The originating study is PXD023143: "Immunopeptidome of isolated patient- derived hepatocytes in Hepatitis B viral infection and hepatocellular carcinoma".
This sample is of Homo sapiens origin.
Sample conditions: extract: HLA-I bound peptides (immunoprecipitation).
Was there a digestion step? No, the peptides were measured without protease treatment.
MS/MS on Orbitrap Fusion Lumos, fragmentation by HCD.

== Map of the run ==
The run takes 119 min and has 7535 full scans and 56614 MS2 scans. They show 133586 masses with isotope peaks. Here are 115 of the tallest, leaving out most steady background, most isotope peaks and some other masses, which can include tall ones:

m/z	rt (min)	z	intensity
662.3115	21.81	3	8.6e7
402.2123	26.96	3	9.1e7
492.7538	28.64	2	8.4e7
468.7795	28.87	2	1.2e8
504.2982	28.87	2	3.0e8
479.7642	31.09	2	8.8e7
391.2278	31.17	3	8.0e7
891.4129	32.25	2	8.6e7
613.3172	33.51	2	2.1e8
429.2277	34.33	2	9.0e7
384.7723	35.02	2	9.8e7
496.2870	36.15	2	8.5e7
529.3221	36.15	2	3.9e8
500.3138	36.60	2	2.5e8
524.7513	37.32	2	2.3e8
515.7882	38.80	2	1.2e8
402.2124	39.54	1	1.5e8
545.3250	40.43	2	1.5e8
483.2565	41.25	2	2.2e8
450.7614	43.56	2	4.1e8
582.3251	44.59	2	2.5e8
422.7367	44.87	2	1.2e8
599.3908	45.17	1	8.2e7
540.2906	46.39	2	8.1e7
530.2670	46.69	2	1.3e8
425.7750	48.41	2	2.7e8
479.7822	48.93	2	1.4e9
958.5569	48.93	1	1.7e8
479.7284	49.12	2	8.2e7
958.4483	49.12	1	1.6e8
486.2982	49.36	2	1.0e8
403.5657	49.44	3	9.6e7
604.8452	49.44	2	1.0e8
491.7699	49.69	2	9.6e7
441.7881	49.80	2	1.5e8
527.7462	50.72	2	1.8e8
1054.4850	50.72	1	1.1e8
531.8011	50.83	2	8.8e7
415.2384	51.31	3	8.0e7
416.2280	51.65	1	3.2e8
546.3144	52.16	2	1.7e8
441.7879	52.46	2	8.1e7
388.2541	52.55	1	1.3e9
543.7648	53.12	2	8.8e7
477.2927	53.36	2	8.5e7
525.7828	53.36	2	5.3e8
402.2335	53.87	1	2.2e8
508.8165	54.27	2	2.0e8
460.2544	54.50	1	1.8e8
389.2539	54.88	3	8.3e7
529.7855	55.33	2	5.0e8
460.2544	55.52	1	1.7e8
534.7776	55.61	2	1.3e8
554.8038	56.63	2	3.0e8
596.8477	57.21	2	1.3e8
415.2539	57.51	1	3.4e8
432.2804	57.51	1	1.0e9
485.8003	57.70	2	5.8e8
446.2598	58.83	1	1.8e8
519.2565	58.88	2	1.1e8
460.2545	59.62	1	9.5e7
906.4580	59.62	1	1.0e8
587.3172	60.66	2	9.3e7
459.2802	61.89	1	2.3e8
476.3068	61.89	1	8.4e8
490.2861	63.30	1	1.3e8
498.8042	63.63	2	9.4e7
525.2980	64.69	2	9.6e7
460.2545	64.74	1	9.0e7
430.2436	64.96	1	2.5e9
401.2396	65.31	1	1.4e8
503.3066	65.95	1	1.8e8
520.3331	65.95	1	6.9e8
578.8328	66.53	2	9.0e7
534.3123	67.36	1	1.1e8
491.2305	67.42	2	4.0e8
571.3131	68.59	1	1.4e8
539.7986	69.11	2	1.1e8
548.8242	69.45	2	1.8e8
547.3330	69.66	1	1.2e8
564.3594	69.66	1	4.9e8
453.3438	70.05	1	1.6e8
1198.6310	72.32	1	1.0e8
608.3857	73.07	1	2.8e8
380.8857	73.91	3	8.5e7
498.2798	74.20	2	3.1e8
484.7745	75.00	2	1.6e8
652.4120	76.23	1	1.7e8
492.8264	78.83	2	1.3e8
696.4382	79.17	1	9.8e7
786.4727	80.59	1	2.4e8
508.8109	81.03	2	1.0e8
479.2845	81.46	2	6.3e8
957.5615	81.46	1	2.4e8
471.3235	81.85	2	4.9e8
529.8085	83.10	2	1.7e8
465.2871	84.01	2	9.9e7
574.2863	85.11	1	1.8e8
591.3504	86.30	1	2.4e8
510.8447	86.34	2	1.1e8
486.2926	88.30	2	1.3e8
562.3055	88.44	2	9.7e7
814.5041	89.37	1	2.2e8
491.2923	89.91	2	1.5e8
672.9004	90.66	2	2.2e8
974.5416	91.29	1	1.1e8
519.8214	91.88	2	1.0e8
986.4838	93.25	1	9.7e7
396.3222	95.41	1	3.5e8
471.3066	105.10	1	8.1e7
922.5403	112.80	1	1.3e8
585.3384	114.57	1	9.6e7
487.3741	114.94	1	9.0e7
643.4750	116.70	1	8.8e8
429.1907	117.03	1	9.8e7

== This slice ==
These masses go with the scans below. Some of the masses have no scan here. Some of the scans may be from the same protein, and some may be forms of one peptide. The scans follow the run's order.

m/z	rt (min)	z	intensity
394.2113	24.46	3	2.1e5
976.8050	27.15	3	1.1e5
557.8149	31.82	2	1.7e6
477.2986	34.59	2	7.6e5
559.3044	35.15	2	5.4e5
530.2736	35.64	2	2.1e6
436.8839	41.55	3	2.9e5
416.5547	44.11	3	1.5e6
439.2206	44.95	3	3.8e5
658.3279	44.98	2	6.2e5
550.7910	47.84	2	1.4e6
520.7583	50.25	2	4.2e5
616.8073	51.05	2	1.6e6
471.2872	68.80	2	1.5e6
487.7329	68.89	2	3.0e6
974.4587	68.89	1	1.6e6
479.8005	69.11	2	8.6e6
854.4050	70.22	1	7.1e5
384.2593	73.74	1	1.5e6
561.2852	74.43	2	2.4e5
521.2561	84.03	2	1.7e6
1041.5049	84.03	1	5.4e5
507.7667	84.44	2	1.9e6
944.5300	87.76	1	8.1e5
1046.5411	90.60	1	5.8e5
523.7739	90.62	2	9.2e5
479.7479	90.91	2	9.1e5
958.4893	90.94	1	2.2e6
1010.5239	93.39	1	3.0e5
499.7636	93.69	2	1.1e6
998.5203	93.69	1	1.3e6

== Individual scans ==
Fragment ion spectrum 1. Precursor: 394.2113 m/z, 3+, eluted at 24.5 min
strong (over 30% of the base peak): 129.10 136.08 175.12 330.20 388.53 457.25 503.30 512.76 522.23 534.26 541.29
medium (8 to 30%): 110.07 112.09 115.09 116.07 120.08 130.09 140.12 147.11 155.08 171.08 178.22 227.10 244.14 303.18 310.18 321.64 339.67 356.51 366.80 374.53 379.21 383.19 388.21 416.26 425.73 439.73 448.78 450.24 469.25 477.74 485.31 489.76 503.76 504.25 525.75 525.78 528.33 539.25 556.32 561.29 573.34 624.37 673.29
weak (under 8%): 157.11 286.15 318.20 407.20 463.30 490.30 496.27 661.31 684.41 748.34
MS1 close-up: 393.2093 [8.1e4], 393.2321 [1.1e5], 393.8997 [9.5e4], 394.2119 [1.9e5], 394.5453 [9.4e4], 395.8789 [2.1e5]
Fragment ions:
  175.12 y1
  303.18 y2
  416.26 y3
  503.30 y4
  330.20 y5^2
  469.25 y7^2
  512.76 y8^2
  244.14 b2
  407.20 b3
  522.23 b4
  339.67 b5^2
  383.19 b6^2
  439.73 b7^2
  503.76 b8^2
  157.11 y1-18
  286.15 y2-17
  504.25 y8-17^2
  661.31 b5-17
  748.34 b6-17
  379.21 a3
  388.21 precursor-18^3
  388.53 precursor-17^3
  112.09 imm. R-17
  136.08 imm. Y
Interpretation: RSYDRSLQR (confidence 99%)
Protein: AP-4 complex accessory subunit RUSC2 (RUSC2, Q8N2Y8)

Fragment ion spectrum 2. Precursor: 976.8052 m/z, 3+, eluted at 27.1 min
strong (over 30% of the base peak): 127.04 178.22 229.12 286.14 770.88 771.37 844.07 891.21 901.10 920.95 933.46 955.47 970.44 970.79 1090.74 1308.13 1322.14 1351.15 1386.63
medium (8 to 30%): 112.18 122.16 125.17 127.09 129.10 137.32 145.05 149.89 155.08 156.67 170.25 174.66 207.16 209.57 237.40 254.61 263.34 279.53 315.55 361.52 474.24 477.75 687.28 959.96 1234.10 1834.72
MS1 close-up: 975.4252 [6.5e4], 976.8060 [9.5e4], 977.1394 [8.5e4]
Fragment ions: nothing assigned
Interpretation: unknown

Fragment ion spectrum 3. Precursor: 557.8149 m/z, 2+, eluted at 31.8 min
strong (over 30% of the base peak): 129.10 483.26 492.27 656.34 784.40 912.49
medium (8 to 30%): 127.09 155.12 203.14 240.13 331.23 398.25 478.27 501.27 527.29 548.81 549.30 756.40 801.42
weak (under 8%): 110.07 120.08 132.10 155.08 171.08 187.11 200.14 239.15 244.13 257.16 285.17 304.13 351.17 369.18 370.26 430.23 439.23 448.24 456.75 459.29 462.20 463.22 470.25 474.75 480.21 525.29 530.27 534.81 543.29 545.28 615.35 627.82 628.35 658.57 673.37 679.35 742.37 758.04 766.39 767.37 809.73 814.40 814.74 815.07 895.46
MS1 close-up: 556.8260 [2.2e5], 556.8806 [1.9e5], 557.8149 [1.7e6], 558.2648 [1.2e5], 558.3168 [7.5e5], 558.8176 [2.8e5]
Fragment ions:
  132.10 y1
  203.14 y2
  331.23 y3
  459.29 y4
  285.17 b2
  398.25 b3
  527.29 b4
  656.34 b5
  784.40 b6
  912.49 b7
  456.75 b7^2
  492.27 b8^2
  766.39 b6-18
  767.37 b6-17
  895.46 b7-17
  448.24 b7-17^2
  483.26 b8-18^2
  370.26 a3
  628.35 a5
  756.40 a6
  548.81 precursor-18^2
  549.30 precursor-17^2
  200.14 internal KA
  257.16 internal QK
Interpretation: RQIEEQKAL (confidence 99%)
Protein: Sentrin-specific protease 1 (SENP1, Q9P0U3)

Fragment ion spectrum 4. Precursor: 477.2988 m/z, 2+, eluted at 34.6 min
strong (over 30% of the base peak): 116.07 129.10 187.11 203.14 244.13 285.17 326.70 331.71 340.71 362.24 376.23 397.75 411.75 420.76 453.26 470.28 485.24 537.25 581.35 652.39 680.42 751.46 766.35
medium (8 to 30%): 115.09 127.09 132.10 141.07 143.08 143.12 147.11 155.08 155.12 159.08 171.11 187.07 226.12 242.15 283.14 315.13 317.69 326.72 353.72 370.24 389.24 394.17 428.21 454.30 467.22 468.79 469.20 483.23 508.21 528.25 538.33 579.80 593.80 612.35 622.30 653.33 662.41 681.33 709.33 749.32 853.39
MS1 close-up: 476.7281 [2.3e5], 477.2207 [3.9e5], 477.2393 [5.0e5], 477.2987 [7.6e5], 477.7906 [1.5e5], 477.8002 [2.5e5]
Fragment ions:
  132.10 y1
  203.14 y2
  285.17 b2
  453.26 b4
  581.35 b5
  680.42 b6
  340.71 b6^2
  751.46 b7
  376.23 b7^2
  411.75 b8^2
  662.41 b6-18
  331.71 b6-18^2
  468.79 precursor-17^2
  242.15 internal VAA
  370.24 internal AKVA
  538.33 internal PAKVAA
Interpretation: RQPAKVAAL (confidence 99%)
Protein: WW domain binding protein VOPP1 (VOPP1, Q96AW1)

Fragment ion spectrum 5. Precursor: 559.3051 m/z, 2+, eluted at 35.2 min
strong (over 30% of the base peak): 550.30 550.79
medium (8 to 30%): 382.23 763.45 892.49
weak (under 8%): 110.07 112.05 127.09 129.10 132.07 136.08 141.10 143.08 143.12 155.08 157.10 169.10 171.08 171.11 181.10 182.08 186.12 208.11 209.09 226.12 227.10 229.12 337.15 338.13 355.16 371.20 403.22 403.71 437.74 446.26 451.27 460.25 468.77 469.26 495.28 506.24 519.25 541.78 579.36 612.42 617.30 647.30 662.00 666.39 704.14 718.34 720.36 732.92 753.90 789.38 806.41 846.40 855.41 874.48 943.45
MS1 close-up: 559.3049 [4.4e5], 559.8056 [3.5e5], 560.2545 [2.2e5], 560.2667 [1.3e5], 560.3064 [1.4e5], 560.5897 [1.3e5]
Fragment ions:
  182.08 y1
  451.27 y3
  579.36 y4
  666.39 y5
  763.45 y6
  382.23 y6^2
  892.49 y7
  495.28 y8^2
  226.12 b2
  355.16 b3
  468.77 b8^2
  874.48 y7-18
  437.74 y7-18^2
  208.11 b2-18
  209.09 b2-17
  337.15 b3-18
  338.13 b3-17
  806.41 b7-17
  403.22 b7-18^2
  403.71 b7-17^2
  460.25 b8-17^2
  550.30 precursor-18^2
  550.79 precursor-17^2
  227.10 internal PE
  136.08 imm. Y
Interpretation: QPEPSKRLY (confidence 99%)
Protein: Complement factor D (CFD, P00746)

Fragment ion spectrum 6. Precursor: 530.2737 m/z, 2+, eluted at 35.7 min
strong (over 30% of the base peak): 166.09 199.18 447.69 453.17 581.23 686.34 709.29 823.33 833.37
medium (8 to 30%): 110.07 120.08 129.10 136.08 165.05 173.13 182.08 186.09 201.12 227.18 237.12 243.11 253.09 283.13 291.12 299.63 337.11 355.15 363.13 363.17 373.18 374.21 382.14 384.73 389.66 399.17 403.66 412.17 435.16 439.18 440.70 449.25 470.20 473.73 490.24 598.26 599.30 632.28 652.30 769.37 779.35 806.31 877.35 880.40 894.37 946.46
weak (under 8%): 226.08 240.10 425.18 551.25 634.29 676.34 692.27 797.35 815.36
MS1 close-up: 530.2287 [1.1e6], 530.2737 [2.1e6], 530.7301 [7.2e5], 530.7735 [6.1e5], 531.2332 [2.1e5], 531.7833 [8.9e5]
Fragment ions:
  182.08 y1
  283.13 y2
  599.30 y5
  686.34 y6
  833.37 y7
  946.46 y8
  473.73 y8^2
  227.18 b2
  374.21 b3
  769.37 y7-64
  815.36 y7-18
  199.18 a2
  363.17 internal M[Oxidation]SK
  136.08 imm. Y
Interpretation: IIM[Oxidation]SKSTTY (confidence 99%)
Protein: Sister chromatid cohesion protein PDS5 homolog B (PDS5B, Q9NTI5)
Further peaks fit a co-eluting peptide: HDEAQQNAF, charge 2, m/z 530.23; its peaks: y1 166.09, y2 237.12, b2 253.09, b3 382.14, b4 453.17, b5 581.23, b6 709.29, b7 823.33, b8 894.37

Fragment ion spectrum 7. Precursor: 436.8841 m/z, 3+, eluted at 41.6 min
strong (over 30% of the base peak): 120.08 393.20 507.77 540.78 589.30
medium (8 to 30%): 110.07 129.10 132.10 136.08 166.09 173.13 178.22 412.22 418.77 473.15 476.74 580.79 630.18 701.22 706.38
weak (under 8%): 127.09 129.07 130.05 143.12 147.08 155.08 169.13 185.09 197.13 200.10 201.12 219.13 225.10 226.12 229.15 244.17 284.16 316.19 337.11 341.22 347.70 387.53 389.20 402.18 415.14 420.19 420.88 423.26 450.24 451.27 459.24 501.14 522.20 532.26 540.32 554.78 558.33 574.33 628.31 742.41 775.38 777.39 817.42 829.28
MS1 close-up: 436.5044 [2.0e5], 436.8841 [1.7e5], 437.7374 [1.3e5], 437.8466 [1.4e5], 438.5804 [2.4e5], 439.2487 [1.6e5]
Fragment ions:
  347.70 y5^2
  412.22 y6^2
  476.74 y7^2
  540.78 y8^2
  589.30 y9^2
  393.20 y9^3
  532.26 y8-17^2
  580.79 y9-17^2
  136.08 imm. Y
Interpretation: MPQEERLSRY (confidence 98%)
Protein: Spliceosome RNA helicase DDX39B (DDX39B, Q13838)

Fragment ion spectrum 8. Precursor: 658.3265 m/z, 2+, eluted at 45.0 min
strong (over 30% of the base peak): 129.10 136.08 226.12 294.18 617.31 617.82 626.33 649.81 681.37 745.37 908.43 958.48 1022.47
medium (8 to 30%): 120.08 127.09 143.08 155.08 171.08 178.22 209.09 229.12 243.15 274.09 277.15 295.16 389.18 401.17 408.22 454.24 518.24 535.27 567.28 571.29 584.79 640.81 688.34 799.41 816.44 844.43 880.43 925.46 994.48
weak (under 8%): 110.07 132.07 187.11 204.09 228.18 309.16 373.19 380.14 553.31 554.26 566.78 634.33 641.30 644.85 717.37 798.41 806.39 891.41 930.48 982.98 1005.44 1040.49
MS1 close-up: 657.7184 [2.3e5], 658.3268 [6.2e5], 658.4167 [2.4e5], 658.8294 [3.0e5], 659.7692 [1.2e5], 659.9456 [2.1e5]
Fragment ions:
  294.18 y2
  408.22 y3
  571.29 y4
  798.41 y6
  518.24 b4
  617.31 b5
  309.16 b5^2
  745.37 b6
  373.19 b6^2
  908.43 b7
  1022.47 b8
  277.15 y2-17
  554.26 y4-17
  454.24 b4-64
  553.31 b5-64
  681.37 b6-64
  844.43 b7-64
  891.41 b7-17
  958.48 b8-64
  1005.44 b8-17
  566.78 b9-18^2
  567.28 b9-17^2
  228.18 a2
  717.37 a6
  880.43 a7
  994.48 a8
  626.33 precursor-64^2
  649.81 precursor-17^2
  243.15 internal NK
  120.08 imm. F
  136.08 imm. Y
Interpretation: RVM[Oxidation]DVQYNKF (confidence 99%)
Protein: MHC class II transactivator (CIITA, P33076)

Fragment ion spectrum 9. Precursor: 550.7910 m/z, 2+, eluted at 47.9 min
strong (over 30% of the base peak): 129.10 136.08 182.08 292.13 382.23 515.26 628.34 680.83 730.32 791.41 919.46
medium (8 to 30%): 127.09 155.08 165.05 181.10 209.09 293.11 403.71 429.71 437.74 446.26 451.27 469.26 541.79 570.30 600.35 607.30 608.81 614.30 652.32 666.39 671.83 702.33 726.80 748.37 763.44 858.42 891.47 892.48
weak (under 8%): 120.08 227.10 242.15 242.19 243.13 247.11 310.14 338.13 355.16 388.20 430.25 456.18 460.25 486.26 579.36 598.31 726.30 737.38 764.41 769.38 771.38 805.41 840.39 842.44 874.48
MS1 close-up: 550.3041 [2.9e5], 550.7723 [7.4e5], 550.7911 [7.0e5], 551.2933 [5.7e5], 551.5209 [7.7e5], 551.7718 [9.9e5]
Compared with scan 5, this peptide measures about 17.03 Da lighter. Shared peaks include that scan's y1, y3, y4, y5, y6, y6^2 and y7. Shifted by that mass, divided by the ion's charge: that scan's b2 to 209.09, b3 to 338.13, b8^2 to 460.25.
Fragment ions:
  182.08 y1
  451.27 y3
  579.36 y4
  666.39 y5
  763.44 y6
  382.23 y6^2
  892.48 y7
  209.09 b2
  338.13 b3
  403.71 b7^2
  460.25 b8^2
  874.48 y7-18
  437.74 y7-18^2
  181.10 a2
  310.14 a3
  541.79 precursor-18^2
  136.08 imm. Y
Interpretation: [Gln->pyro-Glu]-QPEPSKRLY (confidence 99%)
Protein: Complement factor D (CFD, P00746)

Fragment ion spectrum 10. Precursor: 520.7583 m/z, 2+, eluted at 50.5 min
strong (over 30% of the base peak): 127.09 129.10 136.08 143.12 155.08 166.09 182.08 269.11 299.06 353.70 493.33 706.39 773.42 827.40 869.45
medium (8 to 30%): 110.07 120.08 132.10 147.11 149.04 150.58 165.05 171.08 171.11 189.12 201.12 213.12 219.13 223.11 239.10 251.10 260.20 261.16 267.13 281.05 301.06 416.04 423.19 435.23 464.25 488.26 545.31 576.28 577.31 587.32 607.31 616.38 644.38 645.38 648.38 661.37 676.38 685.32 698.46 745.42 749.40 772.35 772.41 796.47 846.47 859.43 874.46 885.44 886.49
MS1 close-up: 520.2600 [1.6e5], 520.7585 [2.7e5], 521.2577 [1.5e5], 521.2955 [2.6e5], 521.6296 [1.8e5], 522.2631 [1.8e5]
Fragment ions:
  182.08 y1
  269.11 y2
  488.26 b4
  587.32 b5
  772.41 b7
  859.43 b8
  251.10 y2-18
  136.08 imm. Y
Interpretation: KIMDVGQSY (confidence 99%)
Protein: 6-phosphofructo-2-kinase/fructose-2,6-bisphosphatase 4 (PFKFB4, Q16877)

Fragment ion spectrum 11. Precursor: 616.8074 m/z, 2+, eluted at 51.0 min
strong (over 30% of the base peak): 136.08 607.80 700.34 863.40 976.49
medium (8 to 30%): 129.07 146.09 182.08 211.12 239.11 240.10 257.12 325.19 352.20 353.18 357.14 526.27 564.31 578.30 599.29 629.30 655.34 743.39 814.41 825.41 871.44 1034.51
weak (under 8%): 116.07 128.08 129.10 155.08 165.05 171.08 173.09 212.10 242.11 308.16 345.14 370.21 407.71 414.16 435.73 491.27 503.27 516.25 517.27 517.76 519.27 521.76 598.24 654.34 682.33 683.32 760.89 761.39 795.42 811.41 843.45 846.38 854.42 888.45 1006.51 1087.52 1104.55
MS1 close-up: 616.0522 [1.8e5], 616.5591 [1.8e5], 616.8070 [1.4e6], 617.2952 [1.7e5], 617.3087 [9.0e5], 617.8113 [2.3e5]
Fragment ions:
  182.08 y1
  345.14 y2
  629.30 y4
  700.34 y5
  863.40 y6
  976.49 y7
  1104.55 y8
  257.12 b2
  370.21 b3
  526.27 b8^2
  683.32 y5-17
  846.38 y6-17
  1087.52 y8-17
  239.11 b2-18
  240.10 b2-17
  352.20 b3-18
  353.18 b3-17
  516.25 b4-17
  743.39 b6-17
  871.44 b7-17
  435.73 b7-18^2
  1034.51 b8-17
  517.27 b8-18^2
  517.76 b8-17^2
  607.80 precursor-18^2
  519.27 internal YARQ
  136.08 imm. Y
Interpretation: QQIYARQYY (confidence 99%)
Protein: Homocysteine-responsive endoplasmic reticulum-resident ubiquitin-like domain member 1 protein (HERPUD1, Q15011)

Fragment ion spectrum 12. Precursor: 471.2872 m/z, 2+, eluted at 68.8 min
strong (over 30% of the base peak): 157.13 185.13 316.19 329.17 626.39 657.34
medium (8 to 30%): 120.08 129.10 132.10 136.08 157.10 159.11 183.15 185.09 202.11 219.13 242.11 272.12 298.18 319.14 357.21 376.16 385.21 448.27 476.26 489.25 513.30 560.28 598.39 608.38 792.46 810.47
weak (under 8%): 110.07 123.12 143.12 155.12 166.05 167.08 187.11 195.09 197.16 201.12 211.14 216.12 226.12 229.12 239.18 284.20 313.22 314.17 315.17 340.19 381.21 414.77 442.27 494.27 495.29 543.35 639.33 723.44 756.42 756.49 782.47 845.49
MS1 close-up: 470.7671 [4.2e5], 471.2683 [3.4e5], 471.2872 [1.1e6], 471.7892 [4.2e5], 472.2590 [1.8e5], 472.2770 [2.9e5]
Fragment ions:
  132.10 y1
  219.13 y2
  316.19 y3
  313.22 b3
  442.27 b4
  513.30 b5
  626.39 b6
  723.44 b7
  810.47 b8
  201.12 y2-18
  298.18 y3-18
  495.29 b5-18
  608.38 b6-18
  792.46 b8-18
  598.39 a6
  782.47 a8
  272.12 internal AEA
  314.17 internal LAE
  385.21 internal LAEA
Interpretation: KLAEALPSL (confidence 99%)
Protein: MHC class II transactivator (CIITA, P33076)

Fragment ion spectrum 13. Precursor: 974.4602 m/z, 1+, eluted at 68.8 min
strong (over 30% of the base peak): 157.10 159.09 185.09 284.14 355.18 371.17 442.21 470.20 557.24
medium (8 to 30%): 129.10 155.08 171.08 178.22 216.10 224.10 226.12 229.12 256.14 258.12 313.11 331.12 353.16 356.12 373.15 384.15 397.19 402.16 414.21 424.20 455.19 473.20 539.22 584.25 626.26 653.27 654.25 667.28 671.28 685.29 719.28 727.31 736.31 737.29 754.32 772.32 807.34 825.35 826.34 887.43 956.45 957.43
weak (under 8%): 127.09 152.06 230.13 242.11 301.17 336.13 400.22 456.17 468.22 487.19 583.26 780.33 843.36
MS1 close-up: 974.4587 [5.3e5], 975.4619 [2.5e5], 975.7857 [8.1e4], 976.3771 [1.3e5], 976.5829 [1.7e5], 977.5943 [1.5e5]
Fragment ions:
  887.43 y8
  185.09 b2
  371.17 b3
  442.21 b4
  557.24 b5
  671.28 b6
  772.32 b7
  843.36 b8
  400.22 y4-18
  424.20 b4-18
  539.22 b5-18
  653.27 b6-18
  654.25 b6-17
  754.32 b7-18
  825.35 b8-18
  826.34 b8-17
  157.10 a2
  414.21 a4
  956.45 precursor-18
  957.43 precursor-17
  216.10 internal NT
  230.13 internal WA-28
  256.14 internal PW-28
  258.12 internal WA
  284.14 internal PW
  313.11 internal DNT-18
  331.12 internal DNT
  355.18 internal PWA
  373.15 internal WAD
  402.16 internal ADNT
  470.20 internal PWAD
  487.19 internal WADN
  584.25 internal PWADN
  685.29 internal PWADNT
  159.09 imm. W
Interpretation: SPWADNTAL (confidence 99%)
Protein: Cilia- and flagella-associated protein 298 (CFAP298, P57076)

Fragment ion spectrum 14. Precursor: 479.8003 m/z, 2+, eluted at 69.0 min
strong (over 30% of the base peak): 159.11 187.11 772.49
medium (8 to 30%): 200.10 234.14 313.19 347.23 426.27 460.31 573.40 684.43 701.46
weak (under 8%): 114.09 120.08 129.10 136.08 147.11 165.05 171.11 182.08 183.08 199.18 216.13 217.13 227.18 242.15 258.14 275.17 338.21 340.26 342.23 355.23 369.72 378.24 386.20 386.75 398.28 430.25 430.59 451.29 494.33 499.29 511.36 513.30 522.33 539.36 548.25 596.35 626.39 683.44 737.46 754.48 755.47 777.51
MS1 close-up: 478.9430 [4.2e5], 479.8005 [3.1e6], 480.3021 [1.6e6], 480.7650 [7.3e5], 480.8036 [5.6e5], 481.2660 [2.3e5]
Fragment ions:
  147.11 y1
  234.14 y2
  347.23 y3
  460.31 y4
  573.40 y5
  701.46 y6
  772.49 y7
  386.75 y7^2
  187.11 b2
  258.14 b3
  386.20 b4
  499.29 b5
  129.10 y1-18
  216.13 y2-18
  683.44 y6-18
  684.43 y6-17
  342.23 y6-18^2
  754.48 y7-18
  755.47 y7-17
  378.24 y7-17^2
  159.11 a2
  171.11 internal VA
  199.18 internal LL-28
  200.10 internal AQ
  227.18 internal LL
  242.15 internal QL
  313.19 internal AQL
  340.26 internal LLL
  355.23 internal QLL
  426.27 internal AQLL
Interpretation: SVAQLLLSK (confidence 99%)
Protein: Lysine-specific demethylase 5A (KDM5A, P29375)

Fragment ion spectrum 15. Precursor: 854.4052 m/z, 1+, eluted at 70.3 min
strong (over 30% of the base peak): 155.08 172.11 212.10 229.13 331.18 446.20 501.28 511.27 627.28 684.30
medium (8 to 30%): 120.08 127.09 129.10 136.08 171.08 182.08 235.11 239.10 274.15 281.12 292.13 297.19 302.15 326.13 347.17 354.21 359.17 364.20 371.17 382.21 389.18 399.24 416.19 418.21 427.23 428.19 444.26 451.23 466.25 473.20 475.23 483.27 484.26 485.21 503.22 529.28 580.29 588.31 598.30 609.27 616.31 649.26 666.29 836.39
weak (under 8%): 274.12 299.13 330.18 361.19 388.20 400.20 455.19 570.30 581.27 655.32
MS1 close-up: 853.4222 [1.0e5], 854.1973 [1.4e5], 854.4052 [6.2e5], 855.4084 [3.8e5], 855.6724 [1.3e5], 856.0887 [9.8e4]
Fragment ions:
  182.08 y1
  239.10 y2
  326.13 y3
  473.20 y4
  627.28 y6
  684.30 y7
  382.21 b5
  529.28 b6
  616.31 b7
  455.19 y4-18
  609.27 y6-18
  666.29 y7-18
  364.20 b5-18
  511.27 b6-18
  598.30 b7-18
  655.32 b8-18
  354.21 a5
  501.28 a6
  588.31 a7
  836.39 precursor-18
  212.10 internal GPG
  274.12 internal GFS-18
  292.13 internal GFS
  302.15 internal PGF
  359.17 internal GPGF
  389.18 internal PGFS
  446.20 internal PGFSG
  120.08 imm. F
  136.08 imm. Y
Interpretation: GLGPGFSGY (confidence 99%)
Protein: Homocysteine-responsive endoplasmic reticulum-resident ubiquitin-like domain member 1 protein (HERPUD1, Q15011)

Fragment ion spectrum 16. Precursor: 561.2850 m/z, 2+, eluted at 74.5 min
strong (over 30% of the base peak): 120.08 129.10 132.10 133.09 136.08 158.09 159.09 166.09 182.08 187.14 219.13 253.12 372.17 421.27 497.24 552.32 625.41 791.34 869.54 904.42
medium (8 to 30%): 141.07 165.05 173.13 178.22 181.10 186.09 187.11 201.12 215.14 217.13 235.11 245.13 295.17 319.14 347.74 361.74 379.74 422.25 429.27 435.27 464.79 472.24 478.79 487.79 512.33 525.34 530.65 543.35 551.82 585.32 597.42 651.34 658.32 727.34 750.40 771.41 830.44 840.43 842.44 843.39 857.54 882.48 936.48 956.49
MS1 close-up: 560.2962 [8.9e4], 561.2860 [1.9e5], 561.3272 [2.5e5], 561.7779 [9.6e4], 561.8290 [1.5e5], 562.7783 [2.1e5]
Fragment ions:
  166.09 y1
  651.34 y5
  750.40 y6
  936.48 y7
  186.09 b2
  372.17 b3
  843.39 b7
  956.49 b8
  158.09 a2
  472.24 internal VDKE
  120.08 imm. F
  159.09 imm. W
Interpretation: NAWVDKEIF (confidence 99%)
Protein: Jerky protein homolog (JRK, O75564)

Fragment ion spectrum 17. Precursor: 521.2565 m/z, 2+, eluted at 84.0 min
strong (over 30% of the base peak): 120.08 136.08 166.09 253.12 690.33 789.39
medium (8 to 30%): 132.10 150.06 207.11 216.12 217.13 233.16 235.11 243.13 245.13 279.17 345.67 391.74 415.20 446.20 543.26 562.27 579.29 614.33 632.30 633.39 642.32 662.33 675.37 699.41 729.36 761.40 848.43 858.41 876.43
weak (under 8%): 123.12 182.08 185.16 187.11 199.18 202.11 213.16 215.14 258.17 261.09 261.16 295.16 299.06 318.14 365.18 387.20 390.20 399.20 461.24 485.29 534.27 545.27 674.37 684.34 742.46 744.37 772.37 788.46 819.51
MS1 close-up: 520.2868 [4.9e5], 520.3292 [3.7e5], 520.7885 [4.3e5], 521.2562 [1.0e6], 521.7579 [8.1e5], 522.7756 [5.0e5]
Fragment ions:
  166.09 y1
  253.12 y2
  245.13 b2
  399.20 b4
  562.27 b5
  690.33 b6
  789.39 b7
  876.43 b8
  235.11 y2-18
  772.37 b7-17
  858.41 b8-18
  217.13 a2
  534.27 a5
  662.33 a6
  761.40 a7
  848.43 a8
  187.11 internal VS
  318.14 internal PGY
  415.20 internal PPGY
  446.20 internal PGYQ
  543.26 internal PPGYQ
  545.27 internal PGYQV
  632.30 internal PGYQVS
  642.32 internal PPGYQV
  120.08 imm. F
  136.08 imm. Y
Interpretation: FPPGYQVSF (confidence 98%)
Protein: Low affinity immunoglobulin gamma Fc region receptor III-A (FCGR3A, P08637)

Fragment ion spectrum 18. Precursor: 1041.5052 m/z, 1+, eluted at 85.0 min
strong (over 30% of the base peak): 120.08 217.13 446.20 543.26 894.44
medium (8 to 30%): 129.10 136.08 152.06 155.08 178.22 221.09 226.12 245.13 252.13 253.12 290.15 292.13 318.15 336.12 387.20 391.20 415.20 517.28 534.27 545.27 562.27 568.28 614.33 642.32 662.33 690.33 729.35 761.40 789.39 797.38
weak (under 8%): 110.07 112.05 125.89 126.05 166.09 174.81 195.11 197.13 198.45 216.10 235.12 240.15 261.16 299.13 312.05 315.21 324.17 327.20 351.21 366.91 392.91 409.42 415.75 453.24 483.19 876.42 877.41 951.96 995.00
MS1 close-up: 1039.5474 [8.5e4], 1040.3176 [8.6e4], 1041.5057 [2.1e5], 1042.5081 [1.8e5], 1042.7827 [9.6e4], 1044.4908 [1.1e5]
The same neutral mass as scan 17, at another charge. The peaks in common include scan 17's b2, b5, b6, b7, b8, y1 and y2.
Fragment ions:
  166.09 y1
  253.12 y2
  797.38 y7
  894.44 y8
  245.13 b2
  562.27 b5
  690.33 b6
  789.39 b7
  876.42 b8
  877.41 y8-17
  217.13 a2
  534.27 a5
  662.33 a6
  761.40 a7
  252.13 internal PPG
  318.15 internal PGY
  415.20 internal PPGY
  446.20 internal PGYQ
  543.26 internal PPGYQ
  545.27 internal PGYQV
  642.32 internal PPGYQV
  120.08 imm. F
  136.08 imm. Y
Interpretation: FPPGYQVSF (confidence 99%)
Protein: Low affinity immunoglobulin gamma Fc region receptor III-A (FCGR3A, P08637)

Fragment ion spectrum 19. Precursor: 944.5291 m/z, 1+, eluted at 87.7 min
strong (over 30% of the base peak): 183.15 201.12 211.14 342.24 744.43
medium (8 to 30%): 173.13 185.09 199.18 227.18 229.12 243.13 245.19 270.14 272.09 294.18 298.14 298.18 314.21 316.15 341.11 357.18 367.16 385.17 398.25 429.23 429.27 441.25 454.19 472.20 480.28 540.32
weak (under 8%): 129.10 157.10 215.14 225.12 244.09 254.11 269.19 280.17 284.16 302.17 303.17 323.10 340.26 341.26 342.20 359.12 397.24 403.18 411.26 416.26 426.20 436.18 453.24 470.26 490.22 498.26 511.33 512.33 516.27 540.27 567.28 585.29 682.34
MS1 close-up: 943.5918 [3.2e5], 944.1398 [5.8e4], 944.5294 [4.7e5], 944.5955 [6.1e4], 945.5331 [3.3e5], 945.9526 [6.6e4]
Fragment ions:
  245.19 y2
  342.24 y3
  429.27 y4
  201.12 b2
  314.21 b3
  429.23 b4
  516.27 b5
  227.18 y2-18
  411.26 y4-18
  498.26 b5-18
  585.29 b6-18
  682.34 b7-18
  173.13 a2
  280.17 internal SPL-18
  298.14 internal IDS-18
  298.18 internal SPL
  316.15 internal IDS
  342.20 internal LID
  403.18 internal IDSS
Interpretation: SLIDSSPLL (confidence 99%)
Protein: Phosphopentomutase (PGM2, Q96G03)

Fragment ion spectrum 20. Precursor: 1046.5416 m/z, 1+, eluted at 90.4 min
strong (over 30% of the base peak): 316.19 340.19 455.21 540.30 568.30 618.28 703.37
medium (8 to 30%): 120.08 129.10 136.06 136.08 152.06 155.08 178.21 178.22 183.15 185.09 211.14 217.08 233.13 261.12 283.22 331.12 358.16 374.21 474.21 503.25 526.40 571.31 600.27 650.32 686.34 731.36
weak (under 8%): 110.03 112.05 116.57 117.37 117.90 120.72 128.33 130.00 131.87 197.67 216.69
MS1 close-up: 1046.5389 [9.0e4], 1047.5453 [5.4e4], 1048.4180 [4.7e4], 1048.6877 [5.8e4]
Fragment ions:
  316.19 y3
  261.12 b2
  374.21 b3
  503.25 b4
  618.28 b5
  731.36 b6
  600.27 b5-18
  233.13 a2
  703.37 a6
  340.19 internal PLE
  358.16 internal LED
  455.21 internal PLED
  568.30 internal PLEDL
  136.08 imm. Y
Interpretation: YPLEDLPSL (confidence 99%)
Protein: Lysine-specific demethylase 5A (KDM5A, P29375)

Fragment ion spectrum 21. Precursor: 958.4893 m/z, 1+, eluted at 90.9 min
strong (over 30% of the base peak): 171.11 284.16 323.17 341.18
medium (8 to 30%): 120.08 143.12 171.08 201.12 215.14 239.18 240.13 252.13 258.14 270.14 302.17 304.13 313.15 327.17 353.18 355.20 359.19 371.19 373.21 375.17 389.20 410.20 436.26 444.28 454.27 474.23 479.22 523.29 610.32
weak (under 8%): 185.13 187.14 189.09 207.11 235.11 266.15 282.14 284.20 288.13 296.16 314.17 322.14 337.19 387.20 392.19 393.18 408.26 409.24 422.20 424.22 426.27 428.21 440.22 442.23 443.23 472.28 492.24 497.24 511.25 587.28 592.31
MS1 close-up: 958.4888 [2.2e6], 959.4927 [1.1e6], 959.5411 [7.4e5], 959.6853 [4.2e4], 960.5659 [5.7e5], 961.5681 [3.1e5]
Fragment ions:
  313.15 y2
  171.11 b2
  258.14 b3
  359.19 b4
  472.28 b5
  341.18 b4-18
  454.27 b5-18
  143.12 a2
  444.28 a5
  284.16 internal STI-18
  302.17 internal STI
  304.13 internal SSF-18
  322.14 internal SSF
  389.20 internal STIS
  120.08 imm. F
Interpretation: AVSTISSFF (confidence 99%)
Protein: Low affinity immunoglobulin gamma Fc region receptor III-A (FCGR3A, P08637)

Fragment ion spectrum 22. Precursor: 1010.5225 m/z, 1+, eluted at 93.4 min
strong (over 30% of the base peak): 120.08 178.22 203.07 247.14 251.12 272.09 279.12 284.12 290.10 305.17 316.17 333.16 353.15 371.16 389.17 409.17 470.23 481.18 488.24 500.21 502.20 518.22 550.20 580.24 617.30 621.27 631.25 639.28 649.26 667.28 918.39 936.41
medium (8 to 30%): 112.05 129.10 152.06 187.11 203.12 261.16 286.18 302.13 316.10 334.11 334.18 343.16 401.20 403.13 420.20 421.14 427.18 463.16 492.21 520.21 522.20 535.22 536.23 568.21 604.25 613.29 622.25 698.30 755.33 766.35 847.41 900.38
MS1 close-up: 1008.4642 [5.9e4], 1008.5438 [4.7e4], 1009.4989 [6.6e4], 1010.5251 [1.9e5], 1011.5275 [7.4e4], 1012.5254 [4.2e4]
Fragment ions:
  279.12 b2
  481.18 b4
  568.21 b5
  667.28 b6
  766.35 b7
  463.16 b4-18
  550.20 b5-18
  649.26 b6-18
  251.12 a2
  639.28 a6
  120.08 imm. F
Interpretation: FMSDSVVLL (confidence 99%)
Protein: Integrin alpha-9 (ITGA9, Q13797)

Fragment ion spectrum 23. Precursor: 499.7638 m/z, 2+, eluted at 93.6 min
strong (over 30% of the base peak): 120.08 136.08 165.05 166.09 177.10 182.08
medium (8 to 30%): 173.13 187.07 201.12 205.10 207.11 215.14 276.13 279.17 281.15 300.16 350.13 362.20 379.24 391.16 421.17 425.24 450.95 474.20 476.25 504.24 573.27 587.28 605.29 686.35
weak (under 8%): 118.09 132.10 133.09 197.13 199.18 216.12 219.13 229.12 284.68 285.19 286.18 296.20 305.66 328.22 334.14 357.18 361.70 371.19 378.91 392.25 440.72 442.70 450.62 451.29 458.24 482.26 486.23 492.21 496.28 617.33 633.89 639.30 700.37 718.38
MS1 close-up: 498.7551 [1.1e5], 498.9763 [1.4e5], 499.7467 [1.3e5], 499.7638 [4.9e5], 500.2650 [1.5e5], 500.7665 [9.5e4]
Fragment ions:
  182.08 y1
  281.15 y2
  205.10 b2
  276.13 b3
  391.16 b4
  504.24 b5
  617.33 b6
  718.38 b7
  486.23 b5-18
  700.37 b7-18
  177.10 a2
  476.25 a5
  300.16 internal ADI
  328.22 internal IIT
  334.14 internal FAD
  120.08 imm. F
  136.08 imm. Y
Interpretation: GFADIITVY (confidence 99%)
Protein: Protein arginine N-methyltransferase 2 (PRMT2, P55345)

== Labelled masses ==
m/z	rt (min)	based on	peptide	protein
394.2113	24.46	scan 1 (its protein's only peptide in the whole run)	RSYDRSLQR	RUSC2 (rests on one peptide)
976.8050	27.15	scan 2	not assigned	-
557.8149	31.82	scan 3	RQIEEQKAL	SENP1
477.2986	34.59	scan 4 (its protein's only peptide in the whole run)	RQPAKVAAL	VOPP1 (rests on one peptide)
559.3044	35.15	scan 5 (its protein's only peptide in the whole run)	QPEPSKRLY	CFD (rests on one peptide)
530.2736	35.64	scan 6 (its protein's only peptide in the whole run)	IIM[Oxidation]SKSTTY	PDS5B (rests on one peptide)
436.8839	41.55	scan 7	MPQEERLSRY	DDX39B
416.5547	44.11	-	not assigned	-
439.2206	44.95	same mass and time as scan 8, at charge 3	RVM[Oxidation]DVQYNKF	CIITA
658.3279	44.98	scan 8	RVM[Oxidation]DVQYNKF	CIITA
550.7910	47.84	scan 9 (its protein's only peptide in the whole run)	[Gln->pyro-Glu]-QPEPSKRLY	CFD (rests on one peptide)
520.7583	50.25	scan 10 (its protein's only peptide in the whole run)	KIMDVGQSY	PFKFB4 (rests on one peptide)
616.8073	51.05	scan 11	QQIYARQYY	HERPUD1
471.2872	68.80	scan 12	KLAEALPSL	CIITA
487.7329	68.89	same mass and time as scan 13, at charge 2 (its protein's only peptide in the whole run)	SPWADNTAL	CFAP298 (rests on one peptide)
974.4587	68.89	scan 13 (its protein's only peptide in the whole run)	SPWADNTAL	CFAP298 (rests on one peptide)
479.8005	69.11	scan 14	SVAQLLLSK	KDM5A
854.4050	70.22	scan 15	GLGPGFSGY	HERPUD1
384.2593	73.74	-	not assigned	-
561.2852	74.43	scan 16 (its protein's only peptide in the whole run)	NAWVDKEIF	JRK (rests on one peptide)
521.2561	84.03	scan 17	FPPGYQVSF	FCGR3A
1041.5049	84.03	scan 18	FPPGYQVSF	FCGR3A
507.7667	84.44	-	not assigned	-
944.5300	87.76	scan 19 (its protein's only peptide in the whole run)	SLIDSSPLL	PGM2 (rests on one peptide)
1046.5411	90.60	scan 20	YPLEDLPSL	KDM5A
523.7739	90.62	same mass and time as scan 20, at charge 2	YPLEDLPSL	KDM5A
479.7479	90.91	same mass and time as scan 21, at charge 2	AVSTISSFF	FCGR3A
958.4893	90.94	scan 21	AVSTISSFF	FCGR3A
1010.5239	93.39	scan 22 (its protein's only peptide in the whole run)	FMSDSVVLL	ITGA9 (rests on one peptide)
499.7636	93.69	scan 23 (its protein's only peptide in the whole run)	GFADIITVY	PRMT2 (rests on one peptide)
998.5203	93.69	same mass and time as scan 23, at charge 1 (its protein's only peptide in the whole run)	GFADIITVY	PRMT2 (rests on one peptide)

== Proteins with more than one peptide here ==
- Scans 8 and 12: 2 peptides of MHC class II transactivator (CIITA, P33076). These scans cover residues 1034-1042 and 1075-1084 of its 1130 residues.
- Scans 11 and 15: 2 peptides of Homocysteine-responsive endoplasmic reticulum-resident ubiquitin-like domain member 1 protein (HERPUD1, Q15011). These scans cover residues 154-162 and 174-182 of its 391 residues.
- Scans 14 and 20: 2 peptides of Lysine-specific demethylase 5A (KDM5A, P29375). These scans cover residues 720-728 and 796-804 of its 1690 residues.
- Scans 17, 18 and 21: 2 peptides of Low affinity immunoglobulin gamma Fc region receptor III-A (FCGR3A, P08637). These scans cover residues 195-211 of its 254 residues.